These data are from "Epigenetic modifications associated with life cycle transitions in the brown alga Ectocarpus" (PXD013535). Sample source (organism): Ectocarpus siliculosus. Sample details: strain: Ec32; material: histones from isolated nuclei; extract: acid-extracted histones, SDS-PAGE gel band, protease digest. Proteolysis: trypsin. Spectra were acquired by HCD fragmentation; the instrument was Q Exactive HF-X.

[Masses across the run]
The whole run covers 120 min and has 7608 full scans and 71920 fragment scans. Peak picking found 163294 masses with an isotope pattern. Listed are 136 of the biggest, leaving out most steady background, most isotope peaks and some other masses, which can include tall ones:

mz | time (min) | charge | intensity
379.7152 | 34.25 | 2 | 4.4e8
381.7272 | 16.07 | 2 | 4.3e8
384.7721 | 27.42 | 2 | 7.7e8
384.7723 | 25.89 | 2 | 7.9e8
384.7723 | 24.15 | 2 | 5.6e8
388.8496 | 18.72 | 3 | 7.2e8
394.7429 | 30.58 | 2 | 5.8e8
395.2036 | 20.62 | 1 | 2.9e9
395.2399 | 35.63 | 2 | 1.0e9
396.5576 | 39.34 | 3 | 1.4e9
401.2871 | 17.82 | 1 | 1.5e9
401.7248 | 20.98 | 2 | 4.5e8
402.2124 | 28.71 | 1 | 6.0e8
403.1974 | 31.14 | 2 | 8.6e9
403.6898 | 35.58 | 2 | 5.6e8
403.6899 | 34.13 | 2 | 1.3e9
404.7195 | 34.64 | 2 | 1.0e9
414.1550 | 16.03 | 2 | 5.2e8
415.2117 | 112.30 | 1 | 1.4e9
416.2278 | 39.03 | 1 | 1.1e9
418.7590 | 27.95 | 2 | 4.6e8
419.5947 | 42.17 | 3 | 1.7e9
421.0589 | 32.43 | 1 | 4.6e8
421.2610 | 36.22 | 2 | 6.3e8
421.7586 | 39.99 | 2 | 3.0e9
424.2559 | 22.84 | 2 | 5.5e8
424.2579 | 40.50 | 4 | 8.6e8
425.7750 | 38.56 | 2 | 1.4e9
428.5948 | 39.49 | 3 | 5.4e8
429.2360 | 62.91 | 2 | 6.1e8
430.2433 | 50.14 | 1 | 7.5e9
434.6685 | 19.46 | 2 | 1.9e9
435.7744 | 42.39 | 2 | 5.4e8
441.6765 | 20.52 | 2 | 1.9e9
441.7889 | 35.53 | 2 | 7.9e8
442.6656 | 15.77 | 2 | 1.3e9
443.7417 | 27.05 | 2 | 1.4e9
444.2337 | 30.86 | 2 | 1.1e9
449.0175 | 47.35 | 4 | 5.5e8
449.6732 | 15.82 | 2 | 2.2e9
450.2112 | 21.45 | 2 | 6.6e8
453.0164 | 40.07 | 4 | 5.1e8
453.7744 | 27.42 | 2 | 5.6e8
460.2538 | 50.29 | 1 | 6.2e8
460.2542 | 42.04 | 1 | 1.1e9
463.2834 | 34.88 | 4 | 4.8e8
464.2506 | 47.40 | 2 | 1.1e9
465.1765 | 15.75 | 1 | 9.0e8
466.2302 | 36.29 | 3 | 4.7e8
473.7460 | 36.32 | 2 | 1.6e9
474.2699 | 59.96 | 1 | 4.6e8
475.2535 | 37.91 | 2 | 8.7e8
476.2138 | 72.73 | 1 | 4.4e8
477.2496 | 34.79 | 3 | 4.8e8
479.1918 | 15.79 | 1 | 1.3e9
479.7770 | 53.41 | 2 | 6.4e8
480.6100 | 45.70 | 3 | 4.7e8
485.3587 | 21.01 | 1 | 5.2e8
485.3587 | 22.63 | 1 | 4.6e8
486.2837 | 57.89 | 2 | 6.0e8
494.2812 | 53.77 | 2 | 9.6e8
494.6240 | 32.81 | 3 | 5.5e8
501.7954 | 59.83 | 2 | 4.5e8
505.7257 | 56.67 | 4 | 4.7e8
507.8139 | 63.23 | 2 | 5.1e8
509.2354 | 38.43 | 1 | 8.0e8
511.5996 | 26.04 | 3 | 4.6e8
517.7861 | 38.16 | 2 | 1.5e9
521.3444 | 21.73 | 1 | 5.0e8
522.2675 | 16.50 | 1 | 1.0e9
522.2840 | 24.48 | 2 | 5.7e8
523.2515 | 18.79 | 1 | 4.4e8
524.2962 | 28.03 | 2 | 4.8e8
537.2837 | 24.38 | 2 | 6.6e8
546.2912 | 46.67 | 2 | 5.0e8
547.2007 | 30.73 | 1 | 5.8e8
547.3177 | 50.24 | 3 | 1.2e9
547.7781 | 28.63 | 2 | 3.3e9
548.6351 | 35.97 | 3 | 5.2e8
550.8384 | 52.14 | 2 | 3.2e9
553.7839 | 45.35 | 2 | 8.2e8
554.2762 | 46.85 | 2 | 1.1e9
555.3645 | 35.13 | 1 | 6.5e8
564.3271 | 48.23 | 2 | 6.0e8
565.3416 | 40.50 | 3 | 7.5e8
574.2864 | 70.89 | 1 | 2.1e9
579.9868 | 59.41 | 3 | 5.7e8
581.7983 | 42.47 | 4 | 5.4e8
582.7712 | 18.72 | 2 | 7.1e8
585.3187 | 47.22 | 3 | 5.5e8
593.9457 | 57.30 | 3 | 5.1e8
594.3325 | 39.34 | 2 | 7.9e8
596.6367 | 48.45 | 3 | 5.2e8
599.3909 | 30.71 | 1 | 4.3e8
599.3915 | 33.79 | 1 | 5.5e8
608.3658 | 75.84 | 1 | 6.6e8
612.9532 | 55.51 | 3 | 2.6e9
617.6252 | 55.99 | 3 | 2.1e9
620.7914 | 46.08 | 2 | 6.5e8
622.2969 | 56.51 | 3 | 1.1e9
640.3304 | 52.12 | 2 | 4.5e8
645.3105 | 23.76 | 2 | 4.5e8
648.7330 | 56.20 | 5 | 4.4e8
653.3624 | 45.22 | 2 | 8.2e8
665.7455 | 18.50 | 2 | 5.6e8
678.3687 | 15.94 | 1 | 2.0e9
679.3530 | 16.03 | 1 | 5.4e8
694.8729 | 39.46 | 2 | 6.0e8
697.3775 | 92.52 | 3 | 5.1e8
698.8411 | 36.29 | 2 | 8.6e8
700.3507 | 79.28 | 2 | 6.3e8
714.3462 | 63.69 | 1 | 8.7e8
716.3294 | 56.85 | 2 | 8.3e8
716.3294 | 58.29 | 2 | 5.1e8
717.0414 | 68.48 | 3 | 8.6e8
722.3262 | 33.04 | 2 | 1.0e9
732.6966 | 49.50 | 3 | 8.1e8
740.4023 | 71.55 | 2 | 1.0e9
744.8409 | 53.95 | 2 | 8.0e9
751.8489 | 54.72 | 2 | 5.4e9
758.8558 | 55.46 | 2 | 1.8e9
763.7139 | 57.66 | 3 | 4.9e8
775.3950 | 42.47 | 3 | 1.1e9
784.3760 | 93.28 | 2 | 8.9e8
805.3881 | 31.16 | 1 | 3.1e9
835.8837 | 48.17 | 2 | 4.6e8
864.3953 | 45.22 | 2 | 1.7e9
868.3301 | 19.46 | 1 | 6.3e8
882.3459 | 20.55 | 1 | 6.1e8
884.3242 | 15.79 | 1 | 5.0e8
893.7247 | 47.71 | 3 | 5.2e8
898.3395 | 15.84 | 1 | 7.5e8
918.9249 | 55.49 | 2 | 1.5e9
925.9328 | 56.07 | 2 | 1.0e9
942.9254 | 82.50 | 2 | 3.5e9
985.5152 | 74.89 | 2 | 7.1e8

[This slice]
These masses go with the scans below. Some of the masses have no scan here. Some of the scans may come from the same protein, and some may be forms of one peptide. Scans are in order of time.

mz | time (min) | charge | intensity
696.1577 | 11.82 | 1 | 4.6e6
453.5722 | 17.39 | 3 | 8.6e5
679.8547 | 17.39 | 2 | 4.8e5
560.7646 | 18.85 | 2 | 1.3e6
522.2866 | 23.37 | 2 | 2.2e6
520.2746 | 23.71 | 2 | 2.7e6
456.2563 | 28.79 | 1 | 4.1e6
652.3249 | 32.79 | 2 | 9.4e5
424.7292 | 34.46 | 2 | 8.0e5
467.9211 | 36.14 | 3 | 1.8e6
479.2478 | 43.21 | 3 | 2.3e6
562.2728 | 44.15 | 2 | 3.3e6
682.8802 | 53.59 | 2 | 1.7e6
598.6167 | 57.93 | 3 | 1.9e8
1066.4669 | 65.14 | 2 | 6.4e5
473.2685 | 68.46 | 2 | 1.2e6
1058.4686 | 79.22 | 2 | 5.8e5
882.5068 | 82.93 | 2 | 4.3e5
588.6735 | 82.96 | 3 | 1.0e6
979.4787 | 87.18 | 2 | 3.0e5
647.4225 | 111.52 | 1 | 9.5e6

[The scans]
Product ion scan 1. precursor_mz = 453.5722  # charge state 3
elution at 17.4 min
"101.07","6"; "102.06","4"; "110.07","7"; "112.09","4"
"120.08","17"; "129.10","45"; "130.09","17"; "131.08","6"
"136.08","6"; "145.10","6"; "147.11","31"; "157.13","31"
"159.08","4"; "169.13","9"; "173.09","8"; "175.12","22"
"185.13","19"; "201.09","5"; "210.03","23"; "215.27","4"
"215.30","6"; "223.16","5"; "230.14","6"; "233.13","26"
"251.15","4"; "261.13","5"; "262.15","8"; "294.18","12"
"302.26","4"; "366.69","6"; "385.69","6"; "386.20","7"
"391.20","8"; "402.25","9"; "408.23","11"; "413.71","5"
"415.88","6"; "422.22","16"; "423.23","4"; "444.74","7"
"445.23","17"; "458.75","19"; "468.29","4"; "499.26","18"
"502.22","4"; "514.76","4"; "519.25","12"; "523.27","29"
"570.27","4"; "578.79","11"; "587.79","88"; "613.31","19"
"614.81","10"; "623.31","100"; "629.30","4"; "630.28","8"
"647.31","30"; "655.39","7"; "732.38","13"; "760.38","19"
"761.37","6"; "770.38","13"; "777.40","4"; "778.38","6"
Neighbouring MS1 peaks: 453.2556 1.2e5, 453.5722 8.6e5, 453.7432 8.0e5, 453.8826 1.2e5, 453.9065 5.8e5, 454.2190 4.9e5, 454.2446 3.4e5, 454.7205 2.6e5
Matched peaks:
175.12	y1 +R
230.14	y3^2+ +QR
423.23	y6^2+ +KEE
458.75	y7^2+ +A
523.27	y8^2+ +E
587.79	y9^2+ +E
623.31	y10^2+ +A
415.88	y10^3+
185.13	b2 +LA
386.20	b7^2+
514.76	y8-NH3^2+
578.79	y9-H2O^2+
157.13	a2
101.07	Imm-Q
102.06	Imm-E
112.09	Imm-R-NH3
Proposed sequence: LAEEAKEEQRR
Confidence: 99%

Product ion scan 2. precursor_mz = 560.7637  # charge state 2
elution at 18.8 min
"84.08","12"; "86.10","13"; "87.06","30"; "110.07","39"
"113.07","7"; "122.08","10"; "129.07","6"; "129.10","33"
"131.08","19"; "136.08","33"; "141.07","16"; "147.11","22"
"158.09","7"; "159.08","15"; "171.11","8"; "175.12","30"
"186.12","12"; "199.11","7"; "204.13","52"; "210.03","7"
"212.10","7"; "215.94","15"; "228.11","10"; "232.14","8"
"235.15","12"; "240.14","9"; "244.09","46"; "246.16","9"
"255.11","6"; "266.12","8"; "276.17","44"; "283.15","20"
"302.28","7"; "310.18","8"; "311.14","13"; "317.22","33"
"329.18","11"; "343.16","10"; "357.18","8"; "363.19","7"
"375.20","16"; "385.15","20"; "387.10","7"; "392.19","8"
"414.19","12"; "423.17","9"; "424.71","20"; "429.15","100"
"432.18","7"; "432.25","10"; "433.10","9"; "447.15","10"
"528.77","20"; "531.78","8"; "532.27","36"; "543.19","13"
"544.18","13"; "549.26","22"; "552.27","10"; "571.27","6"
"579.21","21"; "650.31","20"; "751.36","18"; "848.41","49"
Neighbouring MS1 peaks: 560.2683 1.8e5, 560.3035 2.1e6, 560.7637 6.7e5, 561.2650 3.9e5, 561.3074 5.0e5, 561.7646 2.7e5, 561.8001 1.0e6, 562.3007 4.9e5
Matched peaks:
175.12	y1 +R
276.17	y2 +T
549.26	y5 +GTD
650.31	y6 +T
751.36	y7 +T
848.41	y8 +P
424.71	y8^2+
159.08	b2 +GT
158.09	y1-NH3
141.07	b2-H2O
255.11	b3-H2O
131.08	a2
357.18	int PTTG
87.06	Imm-N
Proposed sequence: GTNPTTGTDTR
Confidence: 98%

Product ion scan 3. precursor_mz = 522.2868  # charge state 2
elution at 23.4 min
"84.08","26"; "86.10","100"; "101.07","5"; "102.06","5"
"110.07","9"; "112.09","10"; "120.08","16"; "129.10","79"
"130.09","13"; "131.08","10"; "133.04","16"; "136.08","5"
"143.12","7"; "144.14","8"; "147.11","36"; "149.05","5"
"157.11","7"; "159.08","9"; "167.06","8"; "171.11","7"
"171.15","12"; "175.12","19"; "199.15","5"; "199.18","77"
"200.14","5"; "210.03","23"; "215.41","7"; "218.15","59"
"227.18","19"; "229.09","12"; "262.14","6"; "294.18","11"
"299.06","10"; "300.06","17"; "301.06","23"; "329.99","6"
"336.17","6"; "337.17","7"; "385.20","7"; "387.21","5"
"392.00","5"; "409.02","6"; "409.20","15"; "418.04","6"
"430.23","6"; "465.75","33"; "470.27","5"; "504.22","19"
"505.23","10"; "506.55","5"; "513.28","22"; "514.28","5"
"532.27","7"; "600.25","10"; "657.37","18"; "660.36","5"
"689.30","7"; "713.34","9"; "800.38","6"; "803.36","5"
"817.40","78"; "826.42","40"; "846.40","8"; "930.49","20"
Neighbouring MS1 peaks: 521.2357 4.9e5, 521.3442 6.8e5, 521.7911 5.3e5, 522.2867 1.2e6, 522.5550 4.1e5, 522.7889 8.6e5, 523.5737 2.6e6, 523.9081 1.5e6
Matched peaks:
147.11	y1 +K
218.15	y2 +A
430.23	y4 +PD
657.37	y6 +AR
817.40	y7 +C[Carbamidomethyl]
409.20	y7^2+
930.49	y8 +L
465.75	y8^2+
227.18	b2 +IL
387.21	b3 +C[Carbamidomethyl]
826.42	b7
129.10	y1-H2O
130.09	y1-NH3
200.14	y2-H2O
199.18	a2
513.28	prec-H2O^2+
84.08	Imm-K-NH3
86.10	Imm-L/I
112.09	Imm-R-NH3
133.04	Imm-C(cam)
Proposed sequence: ILC[Carbamidomethyl]ARPDAK
Confidence: 99%

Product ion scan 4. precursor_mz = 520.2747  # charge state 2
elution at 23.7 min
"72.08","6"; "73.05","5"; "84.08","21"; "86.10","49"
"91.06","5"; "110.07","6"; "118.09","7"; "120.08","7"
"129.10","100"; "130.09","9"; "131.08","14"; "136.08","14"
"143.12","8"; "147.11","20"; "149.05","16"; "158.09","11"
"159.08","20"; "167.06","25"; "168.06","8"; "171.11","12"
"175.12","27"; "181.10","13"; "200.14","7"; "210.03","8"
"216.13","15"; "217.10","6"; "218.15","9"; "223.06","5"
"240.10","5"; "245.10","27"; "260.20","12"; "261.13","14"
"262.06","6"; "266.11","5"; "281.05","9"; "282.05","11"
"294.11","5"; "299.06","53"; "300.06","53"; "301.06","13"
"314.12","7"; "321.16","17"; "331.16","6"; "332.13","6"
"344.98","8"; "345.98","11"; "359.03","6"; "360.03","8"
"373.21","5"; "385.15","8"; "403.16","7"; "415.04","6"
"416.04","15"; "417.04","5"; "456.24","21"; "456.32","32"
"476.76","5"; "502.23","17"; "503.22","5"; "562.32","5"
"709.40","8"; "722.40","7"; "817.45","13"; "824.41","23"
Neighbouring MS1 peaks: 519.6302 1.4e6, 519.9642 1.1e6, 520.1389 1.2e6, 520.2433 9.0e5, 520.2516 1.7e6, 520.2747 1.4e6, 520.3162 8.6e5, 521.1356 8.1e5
Matched peaks:
147.11	y1 +K
218.15	y2 +A
562.32	y6
709.40	y7 +F
824.41	y8 +D
476.76	y9^2+ +K
216.13	b2 +SK
331.16	b3 +D
129.10	y1-H2O
130.09	y1-NH3
200.14	y2-H2O
84.08	Imm-K-NH3
86.10	Imm-L/I
120.08	Imm-F
Proposed sequence: SKDFSGSIAK
Confidence: 99%

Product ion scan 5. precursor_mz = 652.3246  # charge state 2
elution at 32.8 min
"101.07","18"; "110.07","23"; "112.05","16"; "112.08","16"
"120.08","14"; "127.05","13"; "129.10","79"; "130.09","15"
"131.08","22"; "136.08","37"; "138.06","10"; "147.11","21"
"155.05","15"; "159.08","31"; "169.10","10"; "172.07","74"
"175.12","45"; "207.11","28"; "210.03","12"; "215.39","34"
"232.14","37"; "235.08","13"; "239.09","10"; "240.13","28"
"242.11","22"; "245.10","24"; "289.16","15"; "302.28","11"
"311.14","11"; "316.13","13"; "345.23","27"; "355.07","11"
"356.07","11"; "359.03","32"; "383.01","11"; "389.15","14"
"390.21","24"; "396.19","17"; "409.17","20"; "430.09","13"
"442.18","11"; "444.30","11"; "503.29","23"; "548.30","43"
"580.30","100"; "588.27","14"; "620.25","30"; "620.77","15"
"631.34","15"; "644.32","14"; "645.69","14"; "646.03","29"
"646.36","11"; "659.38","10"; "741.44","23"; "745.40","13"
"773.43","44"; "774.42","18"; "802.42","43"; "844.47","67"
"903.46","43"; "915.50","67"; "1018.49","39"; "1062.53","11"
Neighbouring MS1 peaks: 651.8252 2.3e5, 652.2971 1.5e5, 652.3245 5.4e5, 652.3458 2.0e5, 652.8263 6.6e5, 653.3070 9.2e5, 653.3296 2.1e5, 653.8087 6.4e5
Matched peaks:
175.12	y1 +R
232.14	y2 +G
345.23	y3 +L
444.30	y4 +V
659.38	y6 +NT
773.43	y7 +N
844.47	y8 +A
915.50	y9 +A
1062.53	y10 +M[Oxidation]
580.30	y11^2+ +P
242.11	b3 +SGP
389.15	b4 +M[Oxidation]
548.30	y11-CH4SO^2+
127.05	b2-H2O
396.19	b5-CH4SO
442.18	b5-H2O
316.13	int PM[Oxidation]A
Proposed sequence: SGPM[Oxidation]AANNTVLGR
Confidence: 99%

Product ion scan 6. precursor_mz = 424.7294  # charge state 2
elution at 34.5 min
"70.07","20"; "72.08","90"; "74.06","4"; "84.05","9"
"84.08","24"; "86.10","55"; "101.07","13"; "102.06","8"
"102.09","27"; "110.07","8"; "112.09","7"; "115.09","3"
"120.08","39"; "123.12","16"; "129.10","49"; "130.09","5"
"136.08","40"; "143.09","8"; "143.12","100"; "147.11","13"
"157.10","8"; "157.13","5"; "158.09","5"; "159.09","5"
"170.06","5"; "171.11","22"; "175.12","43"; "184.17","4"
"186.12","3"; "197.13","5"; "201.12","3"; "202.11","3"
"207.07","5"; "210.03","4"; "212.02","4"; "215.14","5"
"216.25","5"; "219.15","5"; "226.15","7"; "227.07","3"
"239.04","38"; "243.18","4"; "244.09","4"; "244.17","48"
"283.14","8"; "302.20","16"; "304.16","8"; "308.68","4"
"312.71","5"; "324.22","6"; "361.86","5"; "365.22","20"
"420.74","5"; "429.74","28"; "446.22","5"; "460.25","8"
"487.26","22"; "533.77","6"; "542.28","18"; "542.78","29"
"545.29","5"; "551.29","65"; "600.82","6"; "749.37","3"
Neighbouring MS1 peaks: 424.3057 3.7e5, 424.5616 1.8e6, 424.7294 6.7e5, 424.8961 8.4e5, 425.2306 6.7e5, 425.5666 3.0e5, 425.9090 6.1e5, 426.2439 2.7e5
Matched peaks:
147.11	y1 +K
244.17	y2 +P
446.22	y4 +SD
545.29	y5 +V
749.37	y7 +GF
157.10	b2 +VG
304.16	b3 +F
130.09	y1-NH3
226.15	y2-H2O
129.10	a2
70.07	Imm-P
72.08	Imm-V
84.08	Imm-K-NH3
120.08	Imm-F
Proposed sequence: VGFVSDPK
Confidence: 98%

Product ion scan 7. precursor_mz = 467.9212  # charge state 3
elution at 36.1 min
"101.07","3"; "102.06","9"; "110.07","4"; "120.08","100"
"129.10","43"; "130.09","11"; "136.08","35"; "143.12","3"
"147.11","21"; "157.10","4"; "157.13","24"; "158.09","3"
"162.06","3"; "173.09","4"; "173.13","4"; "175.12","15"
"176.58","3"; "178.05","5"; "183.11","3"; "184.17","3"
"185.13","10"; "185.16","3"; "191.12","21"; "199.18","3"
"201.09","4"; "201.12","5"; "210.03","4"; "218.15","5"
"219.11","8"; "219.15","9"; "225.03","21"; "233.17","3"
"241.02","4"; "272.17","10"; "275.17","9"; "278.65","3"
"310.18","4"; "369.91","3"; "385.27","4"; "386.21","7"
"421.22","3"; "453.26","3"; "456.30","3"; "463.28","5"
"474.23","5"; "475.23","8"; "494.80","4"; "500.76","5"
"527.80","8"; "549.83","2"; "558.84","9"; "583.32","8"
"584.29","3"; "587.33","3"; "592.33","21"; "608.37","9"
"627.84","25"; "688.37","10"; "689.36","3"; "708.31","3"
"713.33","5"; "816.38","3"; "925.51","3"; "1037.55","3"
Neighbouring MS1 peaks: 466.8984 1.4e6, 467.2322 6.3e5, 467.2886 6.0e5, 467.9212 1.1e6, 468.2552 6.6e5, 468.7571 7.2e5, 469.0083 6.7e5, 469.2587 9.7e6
Matched peaks:
147.11	y1 +K
218.15	y2 +A
275.17	y3 +G
463.28	y9^2+
527.80	y10^2+ +E
592.33	y11^2+ +E
627.84	y12^2+ +A
219.11	b2 +FA
129.10	y1-H2O
130.09	y1-NH3
201.12	y2-NH3
583.32	y11-H2O^2+
191.12	a2
173.09	int AE-CO
201.09	int AE
102.06	Imm-E
120.08	Imm-F
Proposed sequence: FAEENGRPLIGAK
Confidence: 99%

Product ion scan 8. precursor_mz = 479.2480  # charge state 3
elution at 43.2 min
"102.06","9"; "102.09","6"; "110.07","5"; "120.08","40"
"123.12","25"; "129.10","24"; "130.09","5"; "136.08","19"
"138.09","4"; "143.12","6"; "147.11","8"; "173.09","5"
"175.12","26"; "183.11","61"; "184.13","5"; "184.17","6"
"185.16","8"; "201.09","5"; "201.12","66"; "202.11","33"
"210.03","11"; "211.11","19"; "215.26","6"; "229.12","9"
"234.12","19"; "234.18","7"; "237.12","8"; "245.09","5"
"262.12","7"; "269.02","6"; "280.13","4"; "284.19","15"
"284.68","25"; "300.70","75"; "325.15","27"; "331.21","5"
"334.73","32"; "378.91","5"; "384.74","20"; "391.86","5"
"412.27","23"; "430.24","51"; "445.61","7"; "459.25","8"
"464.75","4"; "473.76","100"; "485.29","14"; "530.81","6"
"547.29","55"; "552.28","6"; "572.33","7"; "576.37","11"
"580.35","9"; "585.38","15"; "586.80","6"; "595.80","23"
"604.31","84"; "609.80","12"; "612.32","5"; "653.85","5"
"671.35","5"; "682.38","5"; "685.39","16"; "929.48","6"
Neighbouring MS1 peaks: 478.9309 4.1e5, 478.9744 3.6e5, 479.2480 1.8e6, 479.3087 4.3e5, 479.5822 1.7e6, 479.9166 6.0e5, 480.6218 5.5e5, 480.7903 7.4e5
Matched peaks:
175.12	y1 +R
331.21	y3 +GV
300.70	y5^2+ +LR
430.24	y8^2+ +GSD
473.76	y9^2+ +S
547.29	y10^2+ +F
604.31	y11^2+ +N
653.85	y12^2+ +V
229.12	b2 +EV
929.48	y9-NH3
464.75	y9-H2O^2+
595.80	y11-NH3^2+
211.11	b2-H2O
325.15	b3-H2O
102.06	a1
201.12	a2
234.12	int NF-CO
262.12	int NF
120.08	Imm-F
Proposed sequence: EVNFSGSDLRGVR
Confidence: 99%

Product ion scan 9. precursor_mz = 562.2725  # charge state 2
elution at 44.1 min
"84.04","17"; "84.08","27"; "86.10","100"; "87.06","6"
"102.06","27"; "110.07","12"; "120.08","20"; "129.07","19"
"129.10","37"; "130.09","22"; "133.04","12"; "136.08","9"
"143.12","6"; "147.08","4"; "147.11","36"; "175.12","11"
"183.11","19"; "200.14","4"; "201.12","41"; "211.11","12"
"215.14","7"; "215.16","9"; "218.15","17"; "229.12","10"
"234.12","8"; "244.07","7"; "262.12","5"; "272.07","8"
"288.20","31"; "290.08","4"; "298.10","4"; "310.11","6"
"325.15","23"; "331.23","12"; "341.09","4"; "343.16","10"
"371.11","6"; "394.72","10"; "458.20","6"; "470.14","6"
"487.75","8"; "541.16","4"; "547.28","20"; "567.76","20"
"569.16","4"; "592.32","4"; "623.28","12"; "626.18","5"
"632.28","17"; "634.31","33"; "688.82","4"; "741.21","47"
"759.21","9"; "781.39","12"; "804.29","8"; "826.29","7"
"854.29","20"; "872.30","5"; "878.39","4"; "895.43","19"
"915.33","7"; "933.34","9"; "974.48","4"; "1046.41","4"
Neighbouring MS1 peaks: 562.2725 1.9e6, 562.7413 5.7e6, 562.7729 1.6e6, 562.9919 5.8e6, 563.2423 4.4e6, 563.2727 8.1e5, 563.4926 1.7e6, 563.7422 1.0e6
Matched peaks:
175.12	y1 +R
288.20	y2 +L
547.28	y5 +GSD
634.31	y6 +S
781.39	y7 +F
895.43	y8 +N
229.12	b2 +EV
343.16	b3 +N
878.39	y8-NH3
211.11	b2-H2O
325.15	b3-H2O
102.06	a1
201.12	a2
234.12	int NF-CO
262.12	int NF
84.04	Imm-E-H2O
86.10	Imm-L/I
87.06	Imm-N
120.08	Imm-F
Proposed sequence: EVNFSGSDLR
Confidence: 99%

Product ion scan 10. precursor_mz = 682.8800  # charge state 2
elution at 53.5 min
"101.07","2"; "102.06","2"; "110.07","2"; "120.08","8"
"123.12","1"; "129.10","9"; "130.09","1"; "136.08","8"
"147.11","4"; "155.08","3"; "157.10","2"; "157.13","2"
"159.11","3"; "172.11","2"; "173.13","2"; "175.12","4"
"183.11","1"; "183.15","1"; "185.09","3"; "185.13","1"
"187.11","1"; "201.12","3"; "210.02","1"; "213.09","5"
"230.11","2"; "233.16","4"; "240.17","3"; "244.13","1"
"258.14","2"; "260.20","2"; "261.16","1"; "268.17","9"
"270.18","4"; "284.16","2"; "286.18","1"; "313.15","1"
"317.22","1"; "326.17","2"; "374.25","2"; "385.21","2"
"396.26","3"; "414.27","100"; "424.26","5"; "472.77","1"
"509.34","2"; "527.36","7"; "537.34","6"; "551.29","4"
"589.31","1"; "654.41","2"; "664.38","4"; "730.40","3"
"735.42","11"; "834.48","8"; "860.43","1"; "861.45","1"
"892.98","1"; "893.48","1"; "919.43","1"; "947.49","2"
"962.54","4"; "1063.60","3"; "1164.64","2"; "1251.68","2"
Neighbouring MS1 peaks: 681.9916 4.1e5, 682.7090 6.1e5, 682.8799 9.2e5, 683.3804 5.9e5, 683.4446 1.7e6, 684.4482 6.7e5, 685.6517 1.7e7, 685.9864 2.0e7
Matched peaks:
175.12	y1 +R
551.29	y4 +NYV
664.38	y5 +I
735.42	y6 +A
834.48	y7 +V
962.54	y8 +Q
1063.60	y9 +T
1164.64	y10 +T
1251.68	y11 +S
201.12	b2 +IS
183.11	b2-H2O
284.16	b3-H2O
385.21	b4-H2O
173.13	a2
101.07	Imm-Q
136.08	Imm-Y
Proposed sequence: ISTTQVAINYVR
Confidence: 99%

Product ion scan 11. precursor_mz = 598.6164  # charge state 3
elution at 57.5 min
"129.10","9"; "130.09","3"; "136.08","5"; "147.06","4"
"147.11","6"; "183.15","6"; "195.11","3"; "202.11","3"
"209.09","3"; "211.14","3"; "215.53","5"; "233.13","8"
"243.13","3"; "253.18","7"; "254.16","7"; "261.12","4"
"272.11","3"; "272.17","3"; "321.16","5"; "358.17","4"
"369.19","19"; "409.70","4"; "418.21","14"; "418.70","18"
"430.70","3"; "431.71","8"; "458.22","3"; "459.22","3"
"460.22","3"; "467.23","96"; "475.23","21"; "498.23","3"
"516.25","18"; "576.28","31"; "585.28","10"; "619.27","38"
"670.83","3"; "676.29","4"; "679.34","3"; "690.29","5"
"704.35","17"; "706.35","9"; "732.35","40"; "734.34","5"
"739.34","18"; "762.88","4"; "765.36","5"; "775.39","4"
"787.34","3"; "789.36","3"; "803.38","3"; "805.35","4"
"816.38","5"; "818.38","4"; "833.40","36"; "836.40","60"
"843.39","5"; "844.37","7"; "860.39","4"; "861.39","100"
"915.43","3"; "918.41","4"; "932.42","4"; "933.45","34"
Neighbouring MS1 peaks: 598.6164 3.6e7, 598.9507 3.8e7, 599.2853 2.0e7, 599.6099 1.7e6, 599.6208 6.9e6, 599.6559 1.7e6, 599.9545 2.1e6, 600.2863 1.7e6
Matched peaks: -
Proposed sequence: unknown

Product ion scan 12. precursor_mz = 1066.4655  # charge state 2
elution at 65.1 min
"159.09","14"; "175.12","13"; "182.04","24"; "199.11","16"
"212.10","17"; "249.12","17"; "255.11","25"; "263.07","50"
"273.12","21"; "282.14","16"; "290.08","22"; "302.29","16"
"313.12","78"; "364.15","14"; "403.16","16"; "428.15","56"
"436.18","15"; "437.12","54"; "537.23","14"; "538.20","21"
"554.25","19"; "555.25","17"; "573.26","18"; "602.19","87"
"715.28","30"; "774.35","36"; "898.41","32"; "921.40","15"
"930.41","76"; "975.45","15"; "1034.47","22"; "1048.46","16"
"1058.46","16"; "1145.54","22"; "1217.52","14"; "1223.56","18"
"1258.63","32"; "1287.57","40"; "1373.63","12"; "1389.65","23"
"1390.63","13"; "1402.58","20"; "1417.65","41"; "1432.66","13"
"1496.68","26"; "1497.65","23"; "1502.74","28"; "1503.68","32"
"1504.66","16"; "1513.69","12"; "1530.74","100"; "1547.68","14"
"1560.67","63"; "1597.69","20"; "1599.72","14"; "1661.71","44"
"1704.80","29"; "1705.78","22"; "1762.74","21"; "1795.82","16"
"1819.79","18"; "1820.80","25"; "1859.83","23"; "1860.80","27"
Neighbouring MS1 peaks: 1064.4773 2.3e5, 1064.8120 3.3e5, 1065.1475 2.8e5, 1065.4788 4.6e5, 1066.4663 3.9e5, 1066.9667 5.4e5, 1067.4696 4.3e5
Against scan 2, the neutral mass is about 1011.40 Da heavier. Moved by the same mass: scan 2's y2 to 1287.57 (y10 here), y5 to 1560.67 (y13 here), y6 to 1661.71 (y14 here), y7 to 1762.74 (y15 here), y8 to 1859.83 (y16 here).
Matched peaks:
313.12	y2 +M[Oxidation]F
602.19	y4 +C[Carbamidomethyl]D[Methyl]
715.28	y5 +L
1287.57	y10
1402.58	y11 +D
1560.67	y13 +GT
1661.71	y14 +T
1762.74	y15 +T
1859.83	y16 +P
930.41	y16^2+
273.12	b3 +GTN
1217.52	b12
1417.65	b14 +SL
1530.74	b15 +L
1819.79	b17 +C[Carbamidomethyl]D[Methyl]
249.12	y2-CH4SO
538.20	y4-CH4SO
1795.82	y16-CH4SO
898.41	y16-CH4SO^2+
921.40	y16-H2O^2+
255.11	b3-H2O
554.25	b6-H2O
555.25	b6-NH3
1513.69	b15-NH3
1389.65	a14
1502.74	a15
199.11	int PT
212.10	int NP
290.08	int C[Carbamidomethyl]D[Methyl]
403.16	int LC[Carbamidomethyl]D[Methyl]
437.12	int C[Carbamidomethyl]D[Methyl]M[Oxidation]
1820.80	b17 13C
Proposed sequence: GTNPTTGTDTRDSLLC[Carbamidomethyl]D[Methyl]M[Oxidation]F
Confidence: 99%

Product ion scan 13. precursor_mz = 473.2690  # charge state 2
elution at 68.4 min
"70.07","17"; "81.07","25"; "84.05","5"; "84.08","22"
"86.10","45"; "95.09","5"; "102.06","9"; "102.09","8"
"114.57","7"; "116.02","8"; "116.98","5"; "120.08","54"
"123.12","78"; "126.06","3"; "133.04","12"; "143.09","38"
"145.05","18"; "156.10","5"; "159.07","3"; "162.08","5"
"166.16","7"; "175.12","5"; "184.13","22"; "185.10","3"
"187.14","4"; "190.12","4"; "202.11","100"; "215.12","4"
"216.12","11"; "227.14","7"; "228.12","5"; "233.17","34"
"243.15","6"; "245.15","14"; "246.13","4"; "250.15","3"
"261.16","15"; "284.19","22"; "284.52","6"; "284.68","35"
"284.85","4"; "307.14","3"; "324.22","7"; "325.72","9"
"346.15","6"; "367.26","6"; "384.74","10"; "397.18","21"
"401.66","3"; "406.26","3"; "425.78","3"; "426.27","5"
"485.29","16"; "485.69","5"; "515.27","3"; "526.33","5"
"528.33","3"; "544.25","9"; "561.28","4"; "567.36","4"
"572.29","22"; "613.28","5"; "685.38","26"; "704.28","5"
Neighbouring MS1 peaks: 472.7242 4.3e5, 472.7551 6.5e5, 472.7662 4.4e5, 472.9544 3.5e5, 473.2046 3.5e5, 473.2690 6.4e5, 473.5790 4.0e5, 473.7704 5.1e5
Matched peaks:
175.12	y1 +R
515.27	y4 +GPW
572.29	y5 +G
685.38	y6 +I
261.16	b2 +FL
243.15	b2-H2O
233.17	a2
70.07	Imm-P
86.10	Imm-L/I
120.08	Imm-F
Proposed sequence: FLIGGPWR
Confidence: 60%

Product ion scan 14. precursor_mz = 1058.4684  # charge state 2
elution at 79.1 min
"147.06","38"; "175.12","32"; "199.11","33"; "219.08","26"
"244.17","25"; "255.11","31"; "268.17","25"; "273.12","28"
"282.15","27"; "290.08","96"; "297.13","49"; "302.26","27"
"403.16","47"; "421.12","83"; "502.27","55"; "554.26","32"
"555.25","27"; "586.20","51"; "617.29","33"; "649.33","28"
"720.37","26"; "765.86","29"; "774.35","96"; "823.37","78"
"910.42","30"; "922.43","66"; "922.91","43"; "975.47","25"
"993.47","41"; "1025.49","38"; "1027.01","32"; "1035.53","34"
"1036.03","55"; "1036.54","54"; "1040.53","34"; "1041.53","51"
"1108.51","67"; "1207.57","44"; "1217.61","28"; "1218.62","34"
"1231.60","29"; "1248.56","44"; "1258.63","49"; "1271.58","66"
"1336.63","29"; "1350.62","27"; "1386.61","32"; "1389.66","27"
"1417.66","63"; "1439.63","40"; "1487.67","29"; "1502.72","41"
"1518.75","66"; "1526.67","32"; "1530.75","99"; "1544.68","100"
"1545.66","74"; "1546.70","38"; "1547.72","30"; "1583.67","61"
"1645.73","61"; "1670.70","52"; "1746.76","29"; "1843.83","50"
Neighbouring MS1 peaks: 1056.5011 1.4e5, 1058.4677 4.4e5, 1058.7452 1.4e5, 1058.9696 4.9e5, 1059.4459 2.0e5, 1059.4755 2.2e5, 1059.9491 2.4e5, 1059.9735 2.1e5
Relative to scan 12, the neutral mass is about 15.99 Da lighter. The peaks in common include scan 12's b3, b14 and b15. Moved by the same mass: scan 12's y2 to 297.13, y4 to 586.20, y10 to 1271.58, y11 to 1386.61, y13 to 1544.68.
Matched peaks:
297.13	y2 +MF
586.20	y4 +C[Carbamidomethyl]D[Methyl]
1271.58	y10
1386.61	y11 +D
1487.67	y12 +T
1544.68	y13 +G
1645.73	y14 +T
823.37	y14^2+
1746.76	y15 +T
1843.83	y16 +P
922.43	y16^2+
273.12	b3 +GTN
1417.66	b14
1530.75	b15 +L
765.86	b15^2+
910.42	b17^2+ +C[Carbamidomethyl]D[Methyl]
1526.67	y13-H2O
255.11	b3-H2O
554.26	b6-H2O
555.25	b6-NH3
1389.66	a14
403.16	int LC[Carbamidomethyl]D[Methyl]
421.12	int C[Carbamidomethyl]D[Methyl]M
Proposed sequence: GTNPTTGTDTRDSLLC[Carbamidomethyl]D[Methyl]MF
Confidence: 95%

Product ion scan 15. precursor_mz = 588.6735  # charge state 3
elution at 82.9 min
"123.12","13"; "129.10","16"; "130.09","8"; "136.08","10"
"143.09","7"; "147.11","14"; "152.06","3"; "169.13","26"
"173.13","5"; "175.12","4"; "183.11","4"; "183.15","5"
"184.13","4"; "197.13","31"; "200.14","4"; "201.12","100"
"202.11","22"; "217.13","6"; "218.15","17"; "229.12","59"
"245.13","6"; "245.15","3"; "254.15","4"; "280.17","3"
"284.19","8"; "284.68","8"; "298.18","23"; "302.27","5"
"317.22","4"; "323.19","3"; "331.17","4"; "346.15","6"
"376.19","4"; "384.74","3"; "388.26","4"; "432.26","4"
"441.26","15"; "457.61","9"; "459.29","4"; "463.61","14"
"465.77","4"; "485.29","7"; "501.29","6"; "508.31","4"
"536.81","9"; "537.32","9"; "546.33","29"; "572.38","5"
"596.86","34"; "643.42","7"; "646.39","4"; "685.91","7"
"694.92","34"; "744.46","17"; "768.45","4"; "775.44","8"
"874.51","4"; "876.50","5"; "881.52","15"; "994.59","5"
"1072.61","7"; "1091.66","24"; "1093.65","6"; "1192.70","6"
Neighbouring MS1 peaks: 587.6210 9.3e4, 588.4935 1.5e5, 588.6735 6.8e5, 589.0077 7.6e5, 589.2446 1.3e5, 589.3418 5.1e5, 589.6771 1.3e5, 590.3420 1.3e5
Matched peaks:
147.11	y1 +K
218.15	y2 +A
317.22	y3 +V
388.26	y4 +A
459.29	y5 +A
572.38	y6 +L
643.42	y7 +A
744.46	y8 +T
881.52	y9 +H
441.26	y9^2+
1091.66	y11 +PI
546.33	y11^2+
1192.70	y12 +T
596.86	y12^2+
646.39	y13^2+ +V
694.92	y14^2+ +P
463.61	y14^3+
768.45	y15^2+ +F
229.12	b2 +DL
376.19	b3 +F
129.10	y1-H2O
130.09	y1-NH3
200.14	y2-H2O
432.26	y9-H2O^2+
537.32	y11-H2O^2+
685.91	y14-H2O^2+
201.12	a2
169.13	int PV-CO
197.13	int PV
217.13	int FP-CO
245.13	int FP
280.17	int PVT-H2O
298.18	int PVT
508.31	int PVTPI
Proposed sequence: DLFPVTPIHTALAAVAK
Confidence: 99%

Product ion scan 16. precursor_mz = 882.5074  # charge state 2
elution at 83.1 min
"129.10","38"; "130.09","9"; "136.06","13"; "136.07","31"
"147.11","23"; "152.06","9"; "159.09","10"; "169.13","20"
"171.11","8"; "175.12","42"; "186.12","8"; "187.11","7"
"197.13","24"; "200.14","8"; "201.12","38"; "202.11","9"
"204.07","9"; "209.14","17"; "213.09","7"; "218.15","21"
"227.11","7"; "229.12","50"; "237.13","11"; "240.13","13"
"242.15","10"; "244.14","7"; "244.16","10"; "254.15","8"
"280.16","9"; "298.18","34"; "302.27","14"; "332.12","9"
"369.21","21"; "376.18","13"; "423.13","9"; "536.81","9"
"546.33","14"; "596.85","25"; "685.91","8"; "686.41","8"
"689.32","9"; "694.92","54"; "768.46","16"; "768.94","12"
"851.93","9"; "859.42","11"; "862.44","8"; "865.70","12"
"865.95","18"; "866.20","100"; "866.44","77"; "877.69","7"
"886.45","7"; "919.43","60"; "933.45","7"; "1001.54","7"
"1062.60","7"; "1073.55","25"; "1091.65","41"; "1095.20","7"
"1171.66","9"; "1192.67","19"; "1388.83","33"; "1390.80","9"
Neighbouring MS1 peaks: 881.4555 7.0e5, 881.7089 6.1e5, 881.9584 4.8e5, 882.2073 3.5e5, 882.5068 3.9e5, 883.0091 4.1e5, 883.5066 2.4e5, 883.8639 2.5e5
The same neutral mass as scan 15, in a different charge state and at about the same time. The peaks in common include that scan's b3, y1, y2, y11, y11^2+, y12^2+, y14^2+ and y15^2+.
Matched peaks:
147.11	y1 +K
218.15	y2 +A
1091.65	y11
546.33	y11^2+
596.85	y12^2+ +T
1388.83	y14 +PV
694.92	y14^2+
768.46	y15^2+ +F
229.12	b2 +DL
376.18	b3 +F
129.10	y1-H2O
130.09	y1-NH3
200.14	y2-H2O
685.91	y14-H2O^2+
686.41	y14-NH3^2+
201.12	a2
242.15	int AAV
280.16	int PVT-H2O
298.18	int PVT
Proposed sequence: DLFPVTPIHTALAAVAK
Confidence: 90%

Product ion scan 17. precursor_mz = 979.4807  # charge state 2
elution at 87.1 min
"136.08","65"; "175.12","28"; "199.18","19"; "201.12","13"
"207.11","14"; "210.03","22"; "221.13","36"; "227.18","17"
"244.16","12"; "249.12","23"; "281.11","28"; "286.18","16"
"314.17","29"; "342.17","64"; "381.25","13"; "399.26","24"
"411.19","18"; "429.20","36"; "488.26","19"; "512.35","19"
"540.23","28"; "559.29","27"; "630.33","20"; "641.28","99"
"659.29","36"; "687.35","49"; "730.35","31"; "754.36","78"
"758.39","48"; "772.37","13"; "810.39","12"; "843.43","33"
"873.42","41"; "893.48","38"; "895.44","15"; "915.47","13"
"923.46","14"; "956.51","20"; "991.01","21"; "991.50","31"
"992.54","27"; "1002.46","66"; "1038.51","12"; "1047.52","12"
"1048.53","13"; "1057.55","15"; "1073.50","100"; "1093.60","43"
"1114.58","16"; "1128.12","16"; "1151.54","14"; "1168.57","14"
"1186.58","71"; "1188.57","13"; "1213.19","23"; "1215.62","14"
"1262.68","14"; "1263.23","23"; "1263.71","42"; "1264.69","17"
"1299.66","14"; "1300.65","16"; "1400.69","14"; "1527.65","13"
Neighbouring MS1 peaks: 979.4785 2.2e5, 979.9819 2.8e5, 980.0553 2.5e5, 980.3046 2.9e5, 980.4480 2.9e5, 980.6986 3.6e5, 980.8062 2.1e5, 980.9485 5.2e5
Matched peaks:
175.12	y1 +R
488.26	y4 +NQA
559.29	y5 +A
630.33	y6 +A
687.35	y7 +G
758.39	y8 +A
873.42	y9 +D
1002.46	y10 +E
1073.50	y11 +A
1186.58	y12 +L
1299.66	y13 +L
1400.69	y14 +T
342.17	b3 +[Acetyl]-ADI
429.20	b4 +S
659.29	b6 +ET
772.37	b7 +L
956.51	b9 +LA
1168.57	y12-H2O
411.19	b4-H2O
540.23	b5-H2O
641.28	b6-H2O
754.36	b7-H2O
314.17	a3
199.18	int LL-CO
201.12	int IS
227.18	int LL
399.26	int TLLA
1300.65	y13 13C
Proposed sequence: [Acetyl]-ADISETLLAEDAGAANQAR
Confidence: 99%

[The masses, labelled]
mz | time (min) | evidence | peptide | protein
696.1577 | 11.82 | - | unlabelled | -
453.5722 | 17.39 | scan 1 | LAEEAKEEQRR | NADP-dependent oxidoreductase domain-containing protein (D7FLD6)
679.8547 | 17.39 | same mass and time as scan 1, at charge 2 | LAEEAKEEQRR | NADP-dependent oxidoreductase domain-containing protein (D7FLD6)
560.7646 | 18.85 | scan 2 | GTNPTTGTDTR | Pentapeptide repeat (D7FZR3)
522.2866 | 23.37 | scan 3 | ILC[Carbamidomethyl]ARPDAK | Pentapeptide repeat (D7FZR3)
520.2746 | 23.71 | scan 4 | SKDFSGSIAK | Pentapeptide repeat (D7FZR3)
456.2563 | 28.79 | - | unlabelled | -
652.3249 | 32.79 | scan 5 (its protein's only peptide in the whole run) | SGPM[Oxidation]AANNTVLGR | RING-type E3 ubiquitin transferase (D8LU34) (rests on one peptide)
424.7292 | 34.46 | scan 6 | VGFVSDPK | NADP-dependent oxidoreductase domain-containing protein (D7FLD6)
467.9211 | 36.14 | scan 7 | FAEENGRPLIGAK | NADP-dependent oxidoreductase domain-containing protein (D7FLD6)
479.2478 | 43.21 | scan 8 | EVNFSGSDLRGVR | Pentapeptide repeat (D7FZR3)
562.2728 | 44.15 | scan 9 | EVNFSGSDLR | Pentapeptide repeat (D7FZR3)
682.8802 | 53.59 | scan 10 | ISTTQVAINYVR | NADP-dependent oxidoreductase domain-containing protein (D7FLD6)
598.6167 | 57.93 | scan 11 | unlabelled | -
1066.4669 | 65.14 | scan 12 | GTNPTTGTDTRDSLLC[Carbamidomethyl]D[Methyl]M[Oxidation]F | Pentapeptide repeat (D7FZR3)
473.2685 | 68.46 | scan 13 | FLIGGPWR (uncertain) | NADP-dependent oxidoreductase domain-containing protein (D7FLD6), if the peptide is right
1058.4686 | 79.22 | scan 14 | GTNPTTGTDTRDSLLC[Carbamidomethyl]D[Methyl]MF | Pentapeptide repeat (D7FZR3)
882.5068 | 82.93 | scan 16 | DLFPVTPIHTALAAVAK | NADP-dependent oxidoreductase domain-containing protein (D7FLD6)
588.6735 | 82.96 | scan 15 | DLFPVTPIHTALAAVAK | NADP-dependent oxidoreductase domain-containing protein (D7FLD6)
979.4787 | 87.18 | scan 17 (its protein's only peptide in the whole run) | [Acetyl]-ADISETLLAEDAGAANQAR | GDP-fucose pyrophosphorylase domain-containing protein (D7FJB1) (rests on one peptide)
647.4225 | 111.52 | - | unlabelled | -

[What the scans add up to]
- Scans 1, 6, 7, 10, 15 and 16: 5 peptides of NADP-dependent oxidoreductase domain-containing protein (Esi_0159_0029, D7FLD6). These scans cover residues 83-90, 142-154, 314-330, 336-346 and 366-377 of its 461 residues. Scan 13 may belong here too.
- Scans 2, 3, 4, 8, 9, 12 and 14: 6 peptides of Pentapeptide repeat (Esi_0383_0009, D7FZR3). These scans cover residues 121-143 and 211-238 of its 238 residues.